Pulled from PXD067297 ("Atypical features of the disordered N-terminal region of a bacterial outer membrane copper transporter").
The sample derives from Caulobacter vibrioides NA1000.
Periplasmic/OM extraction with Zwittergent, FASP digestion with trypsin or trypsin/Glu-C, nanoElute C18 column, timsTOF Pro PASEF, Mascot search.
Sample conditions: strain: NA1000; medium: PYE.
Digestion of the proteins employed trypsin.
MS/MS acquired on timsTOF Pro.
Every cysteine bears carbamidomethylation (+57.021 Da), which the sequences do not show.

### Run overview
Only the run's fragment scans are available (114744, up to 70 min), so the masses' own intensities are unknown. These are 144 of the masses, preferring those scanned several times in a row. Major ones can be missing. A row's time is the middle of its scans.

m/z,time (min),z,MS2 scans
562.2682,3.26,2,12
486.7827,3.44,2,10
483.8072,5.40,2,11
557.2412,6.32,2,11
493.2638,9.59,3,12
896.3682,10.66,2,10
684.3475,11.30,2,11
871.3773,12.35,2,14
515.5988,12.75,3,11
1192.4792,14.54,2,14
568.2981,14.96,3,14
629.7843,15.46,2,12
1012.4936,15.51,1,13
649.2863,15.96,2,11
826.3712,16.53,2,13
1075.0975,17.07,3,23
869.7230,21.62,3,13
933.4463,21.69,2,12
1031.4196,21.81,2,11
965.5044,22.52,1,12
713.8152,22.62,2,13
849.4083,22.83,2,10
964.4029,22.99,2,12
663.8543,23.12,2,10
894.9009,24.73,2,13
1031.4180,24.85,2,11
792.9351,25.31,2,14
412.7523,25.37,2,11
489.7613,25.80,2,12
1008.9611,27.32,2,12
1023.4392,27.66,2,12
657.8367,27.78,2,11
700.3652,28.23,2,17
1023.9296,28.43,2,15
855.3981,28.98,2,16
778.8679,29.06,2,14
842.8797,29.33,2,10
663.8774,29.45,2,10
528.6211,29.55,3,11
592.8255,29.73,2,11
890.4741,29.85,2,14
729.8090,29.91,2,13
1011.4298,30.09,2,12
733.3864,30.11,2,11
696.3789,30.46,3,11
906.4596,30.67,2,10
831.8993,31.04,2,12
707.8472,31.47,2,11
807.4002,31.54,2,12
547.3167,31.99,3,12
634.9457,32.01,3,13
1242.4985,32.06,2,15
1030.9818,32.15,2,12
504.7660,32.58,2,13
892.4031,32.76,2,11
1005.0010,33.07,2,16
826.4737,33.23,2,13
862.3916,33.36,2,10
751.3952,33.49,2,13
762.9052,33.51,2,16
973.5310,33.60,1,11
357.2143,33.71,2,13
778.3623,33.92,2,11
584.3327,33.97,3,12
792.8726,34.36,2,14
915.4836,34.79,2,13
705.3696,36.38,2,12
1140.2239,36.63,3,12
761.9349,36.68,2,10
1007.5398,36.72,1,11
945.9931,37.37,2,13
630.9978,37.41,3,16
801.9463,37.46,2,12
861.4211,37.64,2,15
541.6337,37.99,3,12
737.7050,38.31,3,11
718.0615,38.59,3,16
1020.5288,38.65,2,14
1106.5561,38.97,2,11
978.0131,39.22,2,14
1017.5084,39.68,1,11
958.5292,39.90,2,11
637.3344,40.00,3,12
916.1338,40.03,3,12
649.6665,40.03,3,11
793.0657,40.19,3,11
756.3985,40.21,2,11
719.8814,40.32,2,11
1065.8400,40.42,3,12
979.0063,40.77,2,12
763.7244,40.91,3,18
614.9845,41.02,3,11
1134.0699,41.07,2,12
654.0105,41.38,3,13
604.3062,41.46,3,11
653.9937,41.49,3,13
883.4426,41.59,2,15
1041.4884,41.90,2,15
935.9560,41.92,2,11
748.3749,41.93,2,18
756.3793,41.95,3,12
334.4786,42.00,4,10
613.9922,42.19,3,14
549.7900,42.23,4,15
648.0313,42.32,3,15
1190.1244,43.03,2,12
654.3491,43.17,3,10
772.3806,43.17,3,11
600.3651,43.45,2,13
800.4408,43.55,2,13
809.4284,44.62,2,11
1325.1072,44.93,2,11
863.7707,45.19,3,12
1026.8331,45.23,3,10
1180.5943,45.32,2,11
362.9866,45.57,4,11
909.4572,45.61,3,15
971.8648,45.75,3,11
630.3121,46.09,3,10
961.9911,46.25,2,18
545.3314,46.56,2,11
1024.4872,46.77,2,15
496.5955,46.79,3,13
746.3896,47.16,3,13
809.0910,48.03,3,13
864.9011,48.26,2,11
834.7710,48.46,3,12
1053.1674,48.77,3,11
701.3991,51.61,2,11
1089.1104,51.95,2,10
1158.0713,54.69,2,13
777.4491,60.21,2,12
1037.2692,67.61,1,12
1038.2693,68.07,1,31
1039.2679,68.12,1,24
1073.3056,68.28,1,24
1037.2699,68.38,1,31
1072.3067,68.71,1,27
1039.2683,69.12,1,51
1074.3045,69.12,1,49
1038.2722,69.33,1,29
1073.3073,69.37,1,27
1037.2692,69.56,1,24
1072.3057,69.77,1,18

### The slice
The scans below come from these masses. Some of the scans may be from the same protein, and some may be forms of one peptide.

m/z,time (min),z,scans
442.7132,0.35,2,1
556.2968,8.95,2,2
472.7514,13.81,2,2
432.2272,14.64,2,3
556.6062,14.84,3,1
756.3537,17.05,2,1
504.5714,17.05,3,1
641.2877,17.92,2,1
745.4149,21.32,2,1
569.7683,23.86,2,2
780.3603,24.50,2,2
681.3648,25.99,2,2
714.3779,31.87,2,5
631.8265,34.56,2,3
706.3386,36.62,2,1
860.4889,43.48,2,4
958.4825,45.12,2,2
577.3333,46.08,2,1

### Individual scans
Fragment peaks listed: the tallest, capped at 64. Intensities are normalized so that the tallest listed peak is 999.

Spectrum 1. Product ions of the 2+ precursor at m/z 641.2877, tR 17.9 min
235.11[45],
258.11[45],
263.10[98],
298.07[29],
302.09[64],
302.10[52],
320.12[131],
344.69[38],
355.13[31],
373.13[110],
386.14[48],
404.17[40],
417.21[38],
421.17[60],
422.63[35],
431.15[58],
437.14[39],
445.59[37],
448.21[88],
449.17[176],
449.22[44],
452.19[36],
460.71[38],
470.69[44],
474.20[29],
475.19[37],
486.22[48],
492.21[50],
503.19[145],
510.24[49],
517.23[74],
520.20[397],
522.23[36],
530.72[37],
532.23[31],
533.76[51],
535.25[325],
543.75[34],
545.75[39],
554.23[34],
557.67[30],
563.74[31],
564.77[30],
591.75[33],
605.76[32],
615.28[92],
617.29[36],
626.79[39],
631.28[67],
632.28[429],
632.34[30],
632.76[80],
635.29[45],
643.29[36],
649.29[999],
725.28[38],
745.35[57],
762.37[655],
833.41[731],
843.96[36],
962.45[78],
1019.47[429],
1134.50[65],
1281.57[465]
Likeliest peptide: FDGEAINSSEGR, near certain
Protein: Glucose-6-phosphate isomerase (pgi, B8GY92)
Ion assignments:
- y4, 448.21
- y5, 535.25
- y6, 649.29
- y7, 762.37
- y8, 833.41
- y8²⁺, 417.21
- y9, 962.45
- y10, 1019.47
- y10²⁺, 510.24
- y11, 1134.50
- b2, 263.10
- b3, 320.12
- b4, 449.17
- b5, 520.20
- y5-H2O, 517.23
- y6-H2O, 631.28
- y7-NH3, 745.35
- b4-H2O, 431.15
- b6-H2O, 615.28
- a2, 235.11
- a4, 421.17
- a5, 492.21
- parent-H2O²⁺, 632.28
- parent, 1281.57
- int. GEA, 258.11
- int. DGE, 302.10

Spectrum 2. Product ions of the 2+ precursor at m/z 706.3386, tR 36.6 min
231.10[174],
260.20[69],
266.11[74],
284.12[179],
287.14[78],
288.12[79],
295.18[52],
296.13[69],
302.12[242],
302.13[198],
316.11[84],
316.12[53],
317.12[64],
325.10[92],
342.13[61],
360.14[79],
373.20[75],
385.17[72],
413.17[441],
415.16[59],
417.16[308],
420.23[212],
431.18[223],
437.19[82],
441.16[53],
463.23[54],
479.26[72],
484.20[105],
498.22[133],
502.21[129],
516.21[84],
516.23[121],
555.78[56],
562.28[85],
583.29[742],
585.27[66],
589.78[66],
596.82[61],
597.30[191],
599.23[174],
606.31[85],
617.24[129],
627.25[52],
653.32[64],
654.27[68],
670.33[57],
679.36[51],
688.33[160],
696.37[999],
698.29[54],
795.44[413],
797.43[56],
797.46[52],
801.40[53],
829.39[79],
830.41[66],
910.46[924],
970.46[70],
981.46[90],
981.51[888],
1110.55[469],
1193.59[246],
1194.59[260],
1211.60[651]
Likeliest peptide: AETEADVLYCLK, near certain
Protein: dTTP/UTP pyrophosphatase (CCNA_02427, A0A0H3CAF3)
Ion assignments:
- y2, 260.20
- y3, 420.23
- y4, 583.29
- y5, 696.37
- y6, 795.44
- y7, 910.46
- y8, 981.51
- y9, 1110.55
- y9²⁺, 555.78
- y10, 1211.60
- y10²⁺, 606.31
- b3, 302.13
- b4, 431.18
- b5, 502.21
- b6, 617.24
- b8, 829.39
- y5-NH3, 679.36
- y10-H2O, 1193.59
- y10-H2O²⁺, 597.30
- b3-H2O, 284.12
- b4-H2O, 413.17
- b5-H2O, 484.20
- b6-H2O, 599.23
- b7-H2O, 698.29
- a8, 801.40
- int. ET, 231.10
- int. ETE-H2O, 342.13
- int. ETE, 360.14
- int. TEAD, 417.16
- int. LYC, 437.19
- y10-H2O 13C, 1194.59

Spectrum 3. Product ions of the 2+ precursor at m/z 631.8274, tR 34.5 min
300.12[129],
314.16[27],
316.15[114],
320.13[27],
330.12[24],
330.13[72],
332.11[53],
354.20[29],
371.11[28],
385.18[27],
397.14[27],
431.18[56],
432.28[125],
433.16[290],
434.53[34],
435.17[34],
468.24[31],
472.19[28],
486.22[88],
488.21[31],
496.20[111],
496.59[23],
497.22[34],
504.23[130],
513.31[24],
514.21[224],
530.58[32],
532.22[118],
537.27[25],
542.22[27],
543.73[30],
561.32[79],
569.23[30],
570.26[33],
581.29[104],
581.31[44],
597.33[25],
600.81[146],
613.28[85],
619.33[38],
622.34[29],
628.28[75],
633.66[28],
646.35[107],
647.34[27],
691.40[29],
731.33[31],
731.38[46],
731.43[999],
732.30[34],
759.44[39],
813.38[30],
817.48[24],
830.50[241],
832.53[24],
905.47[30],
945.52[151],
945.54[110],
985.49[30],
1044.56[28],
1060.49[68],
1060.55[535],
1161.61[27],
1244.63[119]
Likeliest peptide: TTDDVVAELTAK, near certain
Protein: Glucose-6-phosphate isomerase (pgi, B8GY92)
Ion assignments:
- y4, 432.28
- y5, 561.32
- y7, 731.43
- y8, 830.50
- y9, 945.52
- y10, 1060.55
- y11, 1161.61
- y11²⁺, 581.31
- b4, 433.16
- b5, 532.22
- b3-H2O, 300.12
- b5-H2O, 514.21
- b6-H2O, 613.28
- a5, 504.23
- int. DDV, 330.13
- int. TDD, 332.11
- int. TDDV, 431.18

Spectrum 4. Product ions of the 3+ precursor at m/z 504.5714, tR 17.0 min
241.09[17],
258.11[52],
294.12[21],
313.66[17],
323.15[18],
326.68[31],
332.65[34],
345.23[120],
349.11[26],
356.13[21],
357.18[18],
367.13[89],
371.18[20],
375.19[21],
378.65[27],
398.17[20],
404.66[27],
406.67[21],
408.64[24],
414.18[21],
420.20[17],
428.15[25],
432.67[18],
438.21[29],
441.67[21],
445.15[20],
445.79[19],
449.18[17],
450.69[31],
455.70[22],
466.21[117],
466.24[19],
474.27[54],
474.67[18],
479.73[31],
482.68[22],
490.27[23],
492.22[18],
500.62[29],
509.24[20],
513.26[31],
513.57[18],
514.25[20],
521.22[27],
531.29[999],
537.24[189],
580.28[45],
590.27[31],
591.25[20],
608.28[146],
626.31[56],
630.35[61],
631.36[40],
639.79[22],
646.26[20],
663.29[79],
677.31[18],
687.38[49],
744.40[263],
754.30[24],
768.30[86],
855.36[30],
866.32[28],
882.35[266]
Likeliest peptide: DNHVAACGGVGEAVR, near certain
Protein: Probable nicotinate-nucleotide pyrophosphorylase [carboxylating] (CCNA_03009, A0A0H3CB69)
Ion assignments:
- y3, 345.23
- y4, 474.27
- y5, 531.29
- y6, 630.35
- y7, 687.38
- y8, 744.40
- b3, 367.13
- b4, 466.21
- b5, 537.24
- b6, 608.28
- b7, 768.30
- b9, 882.35
- b9²⁺, 441.67
- y10-NH3²⁺, 479.73
- b4-NH3, 449.18
- b6-H2O, 590.27
- b6-NH3, 591.25
- b9-H2O²⁺, 432.67
- a4, 438.21
- a5, 509.24
- a6, 580.28
- int. GEA, 258.11

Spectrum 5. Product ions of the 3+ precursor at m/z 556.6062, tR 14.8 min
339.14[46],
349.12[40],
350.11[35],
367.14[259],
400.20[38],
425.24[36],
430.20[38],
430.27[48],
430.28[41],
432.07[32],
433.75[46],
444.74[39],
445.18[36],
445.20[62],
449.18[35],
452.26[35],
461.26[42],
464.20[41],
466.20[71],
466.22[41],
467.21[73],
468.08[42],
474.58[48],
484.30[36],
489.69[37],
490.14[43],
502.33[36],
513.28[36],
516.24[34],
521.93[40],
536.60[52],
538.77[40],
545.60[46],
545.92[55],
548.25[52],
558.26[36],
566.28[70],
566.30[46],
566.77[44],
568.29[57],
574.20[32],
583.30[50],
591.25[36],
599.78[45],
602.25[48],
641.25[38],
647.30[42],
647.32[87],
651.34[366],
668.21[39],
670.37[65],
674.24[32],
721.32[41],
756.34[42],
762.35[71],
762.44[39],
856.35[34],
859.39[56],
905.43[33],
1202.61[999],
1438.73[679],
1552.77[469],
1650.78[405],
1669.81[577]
Likeliest peptide: DNHVAACGGVGEAVRR, very likely
Protein: Probable nicotinate-nucleotide pyrophosphorylase [carboxylating] (CCNA_03009, A0A0H3CB69)
Ion assignments:
- y3, 430.28
- y11²⁺, 566.28
- y12, 1202.61
- y13²⁺, 651.34
- y14, 1438.73
- y15, 1552.77
- b3, 367.14
- b4, 466.20
- y4-NH3, 484.30
- y6-NH3, 670.37
- b3-H2O, 349.12
- b3-NH3, 350.11
- b4-NH3, 449.18
- b6-NH3, 591.25
- a3, 339.14

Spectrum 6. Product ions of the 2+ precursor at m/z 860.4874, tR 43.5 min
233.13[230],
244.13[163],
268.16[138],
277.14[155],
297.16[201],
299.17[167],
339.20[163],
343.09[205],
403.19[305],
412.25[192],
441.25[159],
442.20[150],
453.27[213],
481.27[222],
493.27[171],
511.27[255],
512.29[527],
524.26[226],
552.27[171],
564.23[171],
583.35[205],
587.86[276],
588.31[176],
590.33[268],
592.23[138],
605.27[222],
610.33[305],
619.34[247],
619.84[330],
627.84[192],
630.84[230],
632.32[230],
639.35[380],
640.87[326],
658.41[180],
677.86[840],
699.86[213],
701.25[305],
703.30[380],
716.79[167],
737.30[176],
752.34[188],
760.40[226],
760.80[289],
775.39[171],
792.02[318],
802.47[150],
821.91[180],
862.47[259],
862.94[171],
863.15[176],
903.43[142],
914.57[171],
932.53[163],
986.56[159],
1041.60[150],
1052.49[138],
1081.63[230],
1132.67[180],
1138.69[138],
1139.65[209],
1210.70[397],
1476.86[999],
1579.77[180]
Likeliest peptide: TAAPVAAGPALVLASASPR, toss-up
Protein: dTTP/UTP pyrophosphatase (CCNA_02427, A0A0H3CAF3), if the peptide is right
Ion assignments:
- y6, 588.31
- y11, 1081.63
- y14²⁺, 640.87
- y16, 1476.86
- b3, 244.13
- b8, 639.35
- b13, 1132.67

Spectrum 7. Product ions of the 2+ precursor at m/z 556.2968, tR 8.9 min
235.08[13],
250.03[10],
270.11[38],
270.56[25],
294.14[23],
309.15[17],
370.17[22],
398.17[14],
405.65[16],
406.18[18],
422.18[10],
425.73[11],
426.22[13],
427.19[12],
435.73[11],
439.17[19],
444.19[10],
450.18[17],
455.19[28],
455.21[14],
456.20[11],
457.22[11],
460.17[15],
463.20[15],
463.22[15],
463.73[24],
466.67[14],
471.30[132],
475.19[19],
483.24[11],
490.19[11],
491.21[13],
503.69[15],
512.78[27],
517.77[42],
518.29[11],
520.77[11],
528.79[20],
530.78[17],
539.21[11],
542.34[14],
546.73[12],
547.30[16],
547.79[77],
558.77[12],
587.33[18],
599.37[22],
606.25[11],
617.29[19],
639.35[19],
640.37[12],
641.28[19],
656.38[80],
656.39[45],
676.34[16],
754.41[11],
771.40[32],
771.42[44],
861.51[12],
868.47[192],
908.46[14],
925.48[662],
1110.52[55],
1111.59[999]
Likeliest peptide: SVGPDGQPAKR, near certain
Protein: Glucose-6-phosphate isomerase (pgi, B8GY92)
Ion assignments:
- y4, 471.30
- y5, 599.37
- y6, 656.38
- y7, 771.42
- y8, 868.47
- y9, 925.48
- y10²⁺, 512.78
- b5, 456.20
- b7, 641.28
- y6-NH3, 639.35
- y8-H2O²⁺, 425.73
- y8-NH3²⁺, 426.22
- y9-NH3, 908.46
- parent-H2O²⁺, 547.30
- parent-NH3²⁺, 547.79
- parent, 1111.59
- int. GPD, 270.11

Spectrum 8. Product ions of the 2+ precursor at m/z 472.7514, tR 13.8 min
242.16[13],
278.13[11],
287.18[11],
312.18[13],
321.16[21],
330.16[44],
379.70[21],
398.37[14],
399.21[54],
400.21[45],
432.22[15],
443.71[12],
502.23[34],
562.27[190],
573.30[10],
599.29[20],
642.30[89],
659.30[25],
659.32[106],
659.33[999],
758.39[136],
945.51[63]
Likeliest peptide: SVVPYSHR, near certain
Protein: Glucose-6-phosphate isomerase (pgi, B8GY92)
Ion assignments:
- y2, 312.18
- y3, 399.21
- y4, 562.27
- y5, 659.33
- y6, 758.39
- y6²⁺, 379.70
- y5-NH3, 642.30
- y5-H2O²⁺, 321.16

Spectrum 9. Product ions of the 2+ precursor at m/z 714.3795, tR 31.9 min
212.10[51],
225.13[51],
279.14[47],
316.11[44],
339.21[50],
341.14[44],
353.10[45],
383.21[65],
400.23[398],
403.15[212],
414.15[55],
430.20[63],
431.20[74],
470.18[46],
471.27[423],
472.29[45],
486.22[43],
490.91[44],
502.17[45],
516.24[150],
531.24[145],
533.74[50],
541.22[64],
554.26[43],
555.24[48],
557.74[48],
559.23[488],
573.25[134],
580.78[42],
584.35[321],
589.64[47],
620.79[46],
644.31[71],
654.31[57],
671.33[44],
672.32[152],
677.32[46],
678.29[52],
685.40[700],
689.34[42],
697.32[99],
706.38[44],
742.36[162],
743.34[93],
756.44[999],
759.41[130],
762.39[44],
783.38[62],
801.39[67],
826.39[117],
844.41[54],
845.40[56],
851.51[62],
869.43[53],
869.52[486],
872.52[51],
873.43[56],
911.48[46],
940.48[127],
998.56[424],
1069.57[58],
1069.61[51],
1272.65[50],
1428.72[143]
Likeliest peptide: GVSDAEIATLAPQR, near certain
Protein: Glucose-6-phosphate isomerase (pgi, B8GY92)
Ion assignments:
- y3, 400.23
- y4, 471.27
- y5, 584.35
- y6, 685.40
- y7, 756.44
- y8, 869.52
- y9, 998.56
- y10, 1069.61
- b6, 559.23
- b7, 672.32
- b9, 844.41
- y3-NH3, 383.21
- y8-H2O, 851.51
- b4-H2O, 341.14
- b6-H2O, 541.22
- b7-H2O, 654.31
- b9-H2O, 826.39
- a6, 531.24
- int. DAE, 316.11
- int. SDAE, 403.15

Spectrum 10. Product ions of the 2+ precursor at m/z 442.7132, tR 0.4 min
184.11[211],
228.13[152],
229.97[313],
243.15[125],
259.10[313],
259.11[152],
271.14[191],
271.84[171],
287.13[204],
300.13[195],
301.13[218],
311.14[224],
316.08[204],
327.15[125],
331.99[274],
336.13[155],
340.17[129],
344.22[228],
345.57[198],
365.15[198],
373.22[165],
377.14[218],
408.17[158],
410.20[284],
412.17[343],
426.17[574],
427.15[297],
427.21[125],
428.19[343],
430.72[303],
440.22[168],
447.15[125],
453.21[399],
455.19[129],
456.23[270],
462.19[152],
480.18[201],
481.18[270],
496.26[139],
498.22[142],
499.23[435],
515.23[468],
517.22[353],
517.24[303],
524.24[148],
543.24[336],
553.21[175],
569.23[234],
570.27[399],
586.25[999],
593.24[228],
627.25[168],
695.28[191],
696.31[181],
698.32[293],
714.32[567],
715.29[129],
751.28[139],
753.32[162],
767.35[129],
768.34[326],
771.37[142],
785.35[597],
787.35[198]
Likeliest peptide: not identified

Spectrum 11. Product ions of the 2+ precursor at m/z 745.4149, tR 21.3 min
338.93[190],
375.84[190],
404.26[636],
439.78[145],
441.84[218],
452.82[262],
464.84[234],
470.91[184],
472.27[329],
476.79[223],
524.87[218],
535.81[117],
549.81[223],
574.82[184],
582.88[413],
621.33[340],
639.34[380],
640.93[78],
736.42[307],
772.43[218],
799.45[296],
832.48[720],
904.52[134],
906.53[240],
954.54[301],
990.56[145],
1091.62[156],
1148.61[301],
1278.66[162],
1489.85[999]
Likeliest peptide: LVEGTSATIVDTRK, very likely
Protein: Probable nicotinate-nucleotide pyrophosphorylase [carboxylating] (CCNA_03009, A0A0H3CB69)
Ion assignments:
- y3, 404.26
- y7, 832.48
- y9, 990.56
- y10, 1091.62
- y11, 1148.61
- y11²⁺, 574.82
- y12²⁺, 639.34
- parent-H2O²⁺, 736.42

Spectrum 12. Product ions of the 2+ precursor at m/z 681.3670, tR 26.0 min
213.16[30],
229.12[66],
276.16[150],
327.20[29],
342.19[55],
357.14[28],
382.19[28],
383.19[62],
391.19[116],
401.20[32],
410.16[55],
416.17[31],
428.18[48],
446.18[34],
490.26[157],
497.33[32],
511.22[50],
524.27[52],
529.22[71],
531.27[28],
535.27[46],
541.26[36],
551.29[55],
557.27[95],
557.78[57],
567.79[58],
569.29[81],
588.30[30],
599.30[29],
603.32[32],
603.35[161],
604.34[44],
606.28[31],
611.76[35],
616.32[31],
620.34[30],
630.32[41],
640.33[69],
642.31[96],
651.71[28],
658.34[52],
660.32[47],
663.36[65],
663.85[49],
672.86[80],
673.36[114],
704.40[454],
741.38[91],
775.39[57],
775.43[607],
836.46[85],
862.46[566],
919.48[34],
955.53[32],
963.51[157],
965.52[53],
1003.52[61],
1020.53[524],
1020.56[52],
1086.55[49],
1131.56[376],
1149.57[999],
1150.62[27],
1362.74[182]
Compared with scan 11, the neutral mass is about 128.10 Da lighter. Moved by the same mass: that scan's y3 to 276.16 (y2 here), y7 to 704.40 (y6 here), y9 to 862.46 (y8 here), y10 to 963.51 (y9 here), y11 to 1020.53 (y10 here).
Likeliest peptide: LVEGTSATIVDTR, near certain
Protein: Probable nicotinate-nucleotide pyrophosphorylase [carboxylating] (CCNA_03009, A0A0H3CB69)
Ion assignments:
- y2, 276.16
- y3, 391.19
- y4, 490.26
- y5, 603.35
- y6, 704.40
- y7, 775.43
- y8, 862.46
- y9, 963.51
- y10, 1020.53
- y11, 1149.57
- b2, 213.16
- b7, 658.34
- b11, 1086.55
- y10-NH3, 1003.52
- y11-H2O, 1131.56
- y12-NH3²⁺, 616.32
- b6-H2O, 569.29
- b7-H2O, 640.33
- b8-H2O, 741.38
- parent-NH3²⁺, 672.86
- int. VE, 229.12
- parent-NH3²⁺ 13C, 673.36

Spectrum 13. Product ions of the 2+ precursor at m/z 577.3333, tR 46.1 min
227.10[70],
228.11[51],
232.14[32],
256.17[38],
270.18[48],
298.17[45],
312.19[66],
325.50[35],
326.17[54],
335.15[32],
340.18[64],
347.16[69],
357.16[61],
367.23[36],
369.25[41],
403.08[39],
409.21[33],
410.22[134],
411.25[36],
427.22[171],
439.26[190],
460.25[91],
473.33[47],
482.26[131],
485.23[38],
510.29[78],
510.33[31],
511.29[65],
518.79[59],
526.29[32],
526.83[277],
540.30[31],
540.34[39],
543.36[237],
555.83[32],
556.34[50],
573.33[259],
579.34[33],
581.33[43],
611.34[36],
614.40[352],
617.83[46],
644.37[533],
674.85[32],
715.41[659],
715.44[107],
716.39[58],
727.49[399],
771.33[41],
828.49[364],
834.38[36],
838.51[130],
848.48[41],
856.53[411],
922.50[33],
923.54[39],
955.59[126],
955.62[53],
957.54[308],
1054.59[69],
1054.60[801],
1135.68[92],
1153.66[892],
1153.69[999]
Likeliest peptide: VPEIAALLDGR, near certain
Protein: dITP/XTP pyrophosphatase (CC_0146, Q9ABS4)
Ion assignments:
- y2, 232.14
- y3, 347.16
- y4, 460.25
- y5, 573.33
- y6, 644.37
- y7, 715.41
- y8, 828.49
- y9, 957.54
- y10, 1054.59
- b3, 326.17
- b4, 439.26
- b5, 510.29
- b6, 581.33
- y10-H2O²⁺, 518.79
- parent, 1153.66
- int. IAA, 256.17
- int. PEI, 340.18
- int. IAAL, 369.25

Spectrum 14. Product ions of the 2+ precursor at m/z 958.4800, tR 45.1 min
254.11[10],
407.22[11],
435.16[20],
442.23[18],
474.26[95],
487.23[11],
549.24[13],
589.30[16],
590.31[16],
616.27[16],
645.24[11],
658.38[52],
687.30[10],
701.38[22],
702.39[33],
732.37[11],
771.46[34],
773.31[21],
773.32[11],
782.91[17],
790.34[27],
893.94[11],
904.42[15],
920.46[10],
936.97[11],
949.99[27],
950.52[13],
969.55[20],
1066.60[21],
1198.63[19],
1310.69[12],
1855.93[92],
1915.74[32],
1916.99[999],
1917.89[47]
Likeliest peptide: no peptide assigned

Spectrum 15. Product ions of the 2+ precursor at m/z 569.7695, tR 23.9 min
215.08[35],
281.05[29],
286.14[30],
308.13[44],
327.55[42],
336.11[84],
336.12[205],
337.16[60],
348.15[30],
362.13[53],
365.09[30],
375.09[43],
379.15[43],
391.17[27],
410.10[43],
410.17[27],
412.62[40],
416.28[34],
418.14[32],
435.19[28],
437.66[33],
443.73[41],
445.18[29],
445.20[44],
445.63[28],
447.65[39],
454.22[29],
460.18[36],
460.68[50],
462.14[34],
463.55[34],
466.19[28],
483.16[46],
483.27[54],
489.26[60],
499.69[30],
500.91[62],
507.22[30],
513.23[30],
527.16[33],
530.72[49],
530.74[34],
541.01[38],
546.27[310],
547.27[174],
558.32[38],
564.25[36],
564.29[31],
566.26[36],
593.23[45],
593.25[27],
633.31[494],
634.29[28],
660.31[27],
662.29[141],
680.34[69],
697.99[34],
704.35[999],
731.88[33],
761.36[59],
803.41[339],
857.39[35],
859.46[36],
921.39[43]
Likeliest peptide: DGYVASGQWR, near certain
Protein: dTTP/UTP pyrophosphatase (CCNA_02427, A0A0H3CAF3)
Ion assignments:
- y3, 489.26
- y4, 546.27
- y5, 633.31
- y6, 704.35
- y7, 803.41
- b3, 336.12
- b4, 435.19
- b6, 593.25
- a3, 308.13

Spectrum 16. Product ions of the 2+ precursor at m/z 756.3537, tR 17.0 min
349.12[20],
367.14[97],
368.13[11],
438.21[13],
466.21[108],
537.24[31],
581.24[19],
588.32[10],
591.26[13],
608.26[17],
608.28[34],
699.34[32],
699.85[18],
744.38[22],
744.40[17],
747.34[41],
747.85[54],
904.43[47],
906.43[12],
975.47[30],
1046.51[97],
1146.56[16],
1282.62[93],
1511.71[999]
Same neutral mass as scan 4, at another charge and at about the same time. The peaks in common include that scan's b3, b4, b5, b6 and y8.
Likeliest peptide: DNHVAACGGVGEAVR, very likely
Protein: Probable nicotinate-nucleotide pyrophosphorylase [carboxylating] (CCNA_03009, A0A0H3CB69)
Ion assignments:
- y8, 744.40
- y9, 904.43
- y10, 975.47
- y11, 1046.51
- y13, 1282.62
- b3, 367.14
- b4, 466.21
- b5, 537.24
- b6, 608.28
- b3-H2O, 349.12
- b6-NH3, 591.26
- a4, 438.21
- parent-H2O²⁺, 747.34
- parent-NH3²⁺, 747.85
- parent, 1511.71

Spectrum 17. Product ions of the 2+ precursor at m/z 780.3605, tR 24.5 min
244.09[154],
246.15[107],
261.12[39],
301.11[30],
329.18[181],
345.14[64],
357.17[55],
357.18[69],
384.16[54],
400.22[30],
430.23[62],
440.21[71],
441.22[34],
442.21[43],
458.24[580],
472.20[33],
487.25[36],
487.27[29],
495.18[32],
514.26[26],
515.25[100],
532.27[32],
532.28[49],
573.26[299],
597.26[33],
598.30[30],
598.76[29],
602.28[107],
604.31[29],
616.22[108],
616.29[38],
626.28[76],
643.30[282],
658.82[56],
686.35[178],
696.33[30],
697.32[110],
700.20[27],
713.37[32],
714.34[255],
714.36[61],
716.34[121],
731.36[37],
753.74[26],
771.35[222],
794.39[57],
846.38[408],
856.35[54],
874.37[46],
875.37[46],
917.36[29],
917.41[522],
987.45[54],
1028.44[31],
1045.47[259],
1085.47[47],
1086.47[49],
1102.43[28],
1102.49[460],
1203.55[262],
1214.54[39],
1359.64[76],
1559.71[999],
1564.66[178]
Likeliest peptide: AGDITGQACIDPDAR, near certain
Protein: Probable nicotinate-nucleotide pyrophosphorylase [carboxylating] (CCNA_03009, A0A0H3CB69)
Ion assignments:
- y2, 246.15
- y4, 458.24
- y5, 573.26
- y6, 686.35
- y7, 846.38
- y8, 917.41
- y9, 1045.47
- y11, 1203.55
- y11²⁺, 602.28
- y12²⁺, 658.82
- y13²⁺, 716.34
- b3, 244.09
- b4, 357.18
- b6, 515.25
- b7, 643.30
- b8, 714.34
- b9, 874.37
- b10, 987.45
- b11, 1102.49
- y9-NH3, 1028.44
- b5-H2O, 440.21
- b7-NH3, 626.28
- b8-H2O, 696.33
- b8-NH3, 697.32
- b9-H2O, 856.35
- b11-NH3, 1085.47
- a4, 329.18
- a6, 487.25
- parent-H2O²⁺, 771.35
- parent, 1559.71
- int. ITGQ, 400.22
- b11-NH3 13C, 1086.47

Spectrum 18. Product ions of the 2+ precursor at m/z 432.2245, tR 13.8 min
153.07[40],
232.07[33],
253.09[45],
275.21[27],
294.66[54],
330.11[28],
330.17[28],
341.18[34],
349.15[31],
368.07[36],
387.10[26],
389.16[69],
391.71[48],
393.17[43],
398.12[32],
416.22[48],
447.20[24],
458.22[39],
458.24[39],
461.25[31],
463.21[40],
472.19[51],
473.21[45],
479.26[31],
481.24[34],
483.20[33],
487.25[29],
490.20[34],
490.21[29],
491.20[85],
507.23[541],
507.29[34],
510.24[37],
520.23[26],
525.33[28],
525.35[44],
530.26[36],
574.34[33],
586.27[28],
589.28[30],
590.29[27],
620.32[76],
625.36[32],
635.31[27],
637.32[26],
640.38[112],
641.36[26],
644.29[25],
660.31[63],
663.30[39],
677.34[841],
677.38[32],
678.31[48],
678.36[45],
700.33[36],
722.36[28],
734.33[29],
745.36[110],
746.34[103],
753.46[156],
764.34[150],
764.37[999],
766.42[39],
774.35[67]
Likeliest peptide: VSGLTCAR, near certain
Protein: Probable nicotinate-nucleotide pyrophosphorylase [carboxylating] (CCNA_03009, A0A0H3CB69)
Ion assignments:
- y4, 507.23
- y5, 620.32
- y6, 677.34
- y7, 764.37
- y3-NH3, 389.16
- y4-NH3, 490.21
- y6-NH3, 660.31
- y6-H2O²⁺, 330.17
- int. CA, 232.07

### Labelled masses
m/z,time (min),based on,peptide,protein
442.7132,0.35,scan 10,not assigned,-
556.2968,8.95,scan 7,SVGPDGQPAKR,pgi
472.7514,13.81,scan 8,SVVPYSHR,pgi
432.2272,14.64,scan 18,VSGLTCAR,Probable nicotinate-nucleotide pyrophosphorylase [carboxylating] (A0A0H3CB69)
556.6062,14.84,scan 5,DNHVAACGGVGEAVRR,Probable nicotinate-nucleotide pyrophosphorylase [carboxylating] (A0A0H3CB69)
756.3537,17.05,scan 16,DNHVAACGGVGEAVR,Probable nicotinate-nucleotide pyrophosphorylase [carboxylating] (A0A0H3CB69)
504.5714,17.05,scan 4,DNHVAACGGVGEAVR,Probable nicotinate-nucleotide pyrophosphorylase [carboxylating] (A0A0H3CB69)
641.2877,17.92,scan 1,FDGEAINSSEGR,pgi
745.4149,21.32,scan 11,LVEGTSATIVDTRK,Probable nicotinate-nucleotide pyrophosphorylase [carboxylating] (A0A0H3CB69)
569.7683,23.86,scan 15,DGYVASGQWR,dTTP/UTP pyrophosphatase (A0A0H3CAF3)
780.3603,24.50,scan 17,AGDITGQACIDPDAR,Probable nicotinate-nucleotide pyrophosphorylase [carboxylating] (A0A0H3CB69)
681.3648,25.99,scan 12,LVEGTSATIVDTR,Probable nicotinate-nucleotide pyrophosphorylase [carboxylating] (A0A0H3CB69)
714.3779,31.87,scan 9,GVSDAEIATLAPQR,pgi
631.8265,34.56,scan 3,TTDDVVAELTAK,pgi
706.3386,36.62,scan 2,AETEADVLYCLK,dTTP/UTP pyrophosphatase (A0A0H3CAF3)
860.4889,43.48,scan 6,TAAPVAAGPALVLASASPR (uncertain),"dTTP/UTP pyrophosphatase (A0A0H3CAF3), if the peptide is right"
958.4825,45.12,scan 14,not assigned,-
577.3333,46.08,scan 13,VPEIAALLDGR,CC_0146

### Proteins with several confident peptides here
- Scans 1, 3, 7, 8 and 9: 5 peptides of Glucose-6-phosphate isomerase (pgi, B8GY92). These scans cover residues 78-89, 328-335, 354-364 and 430-455 of its 539 residues.
- Scans 2 and 15: 2 peptides of dTTP/UTP pyrophosphatase (CCNA_02427, A0A0H3CAF3). These scans cover residues 94-105 and 147-156 of its 201 residues. Scan 6 may belong here too.
- Scans 4, 5, 11, 12, 16, 17 and 18: 6 peptides of Probable nicotinate-nucleotide pyrophosphorylase [carboxylating] (CCNA_03009, A0A0H3CB69). These scans cover residues 26-40, 53-60, 125-138 and 171-186 of its 282 residues.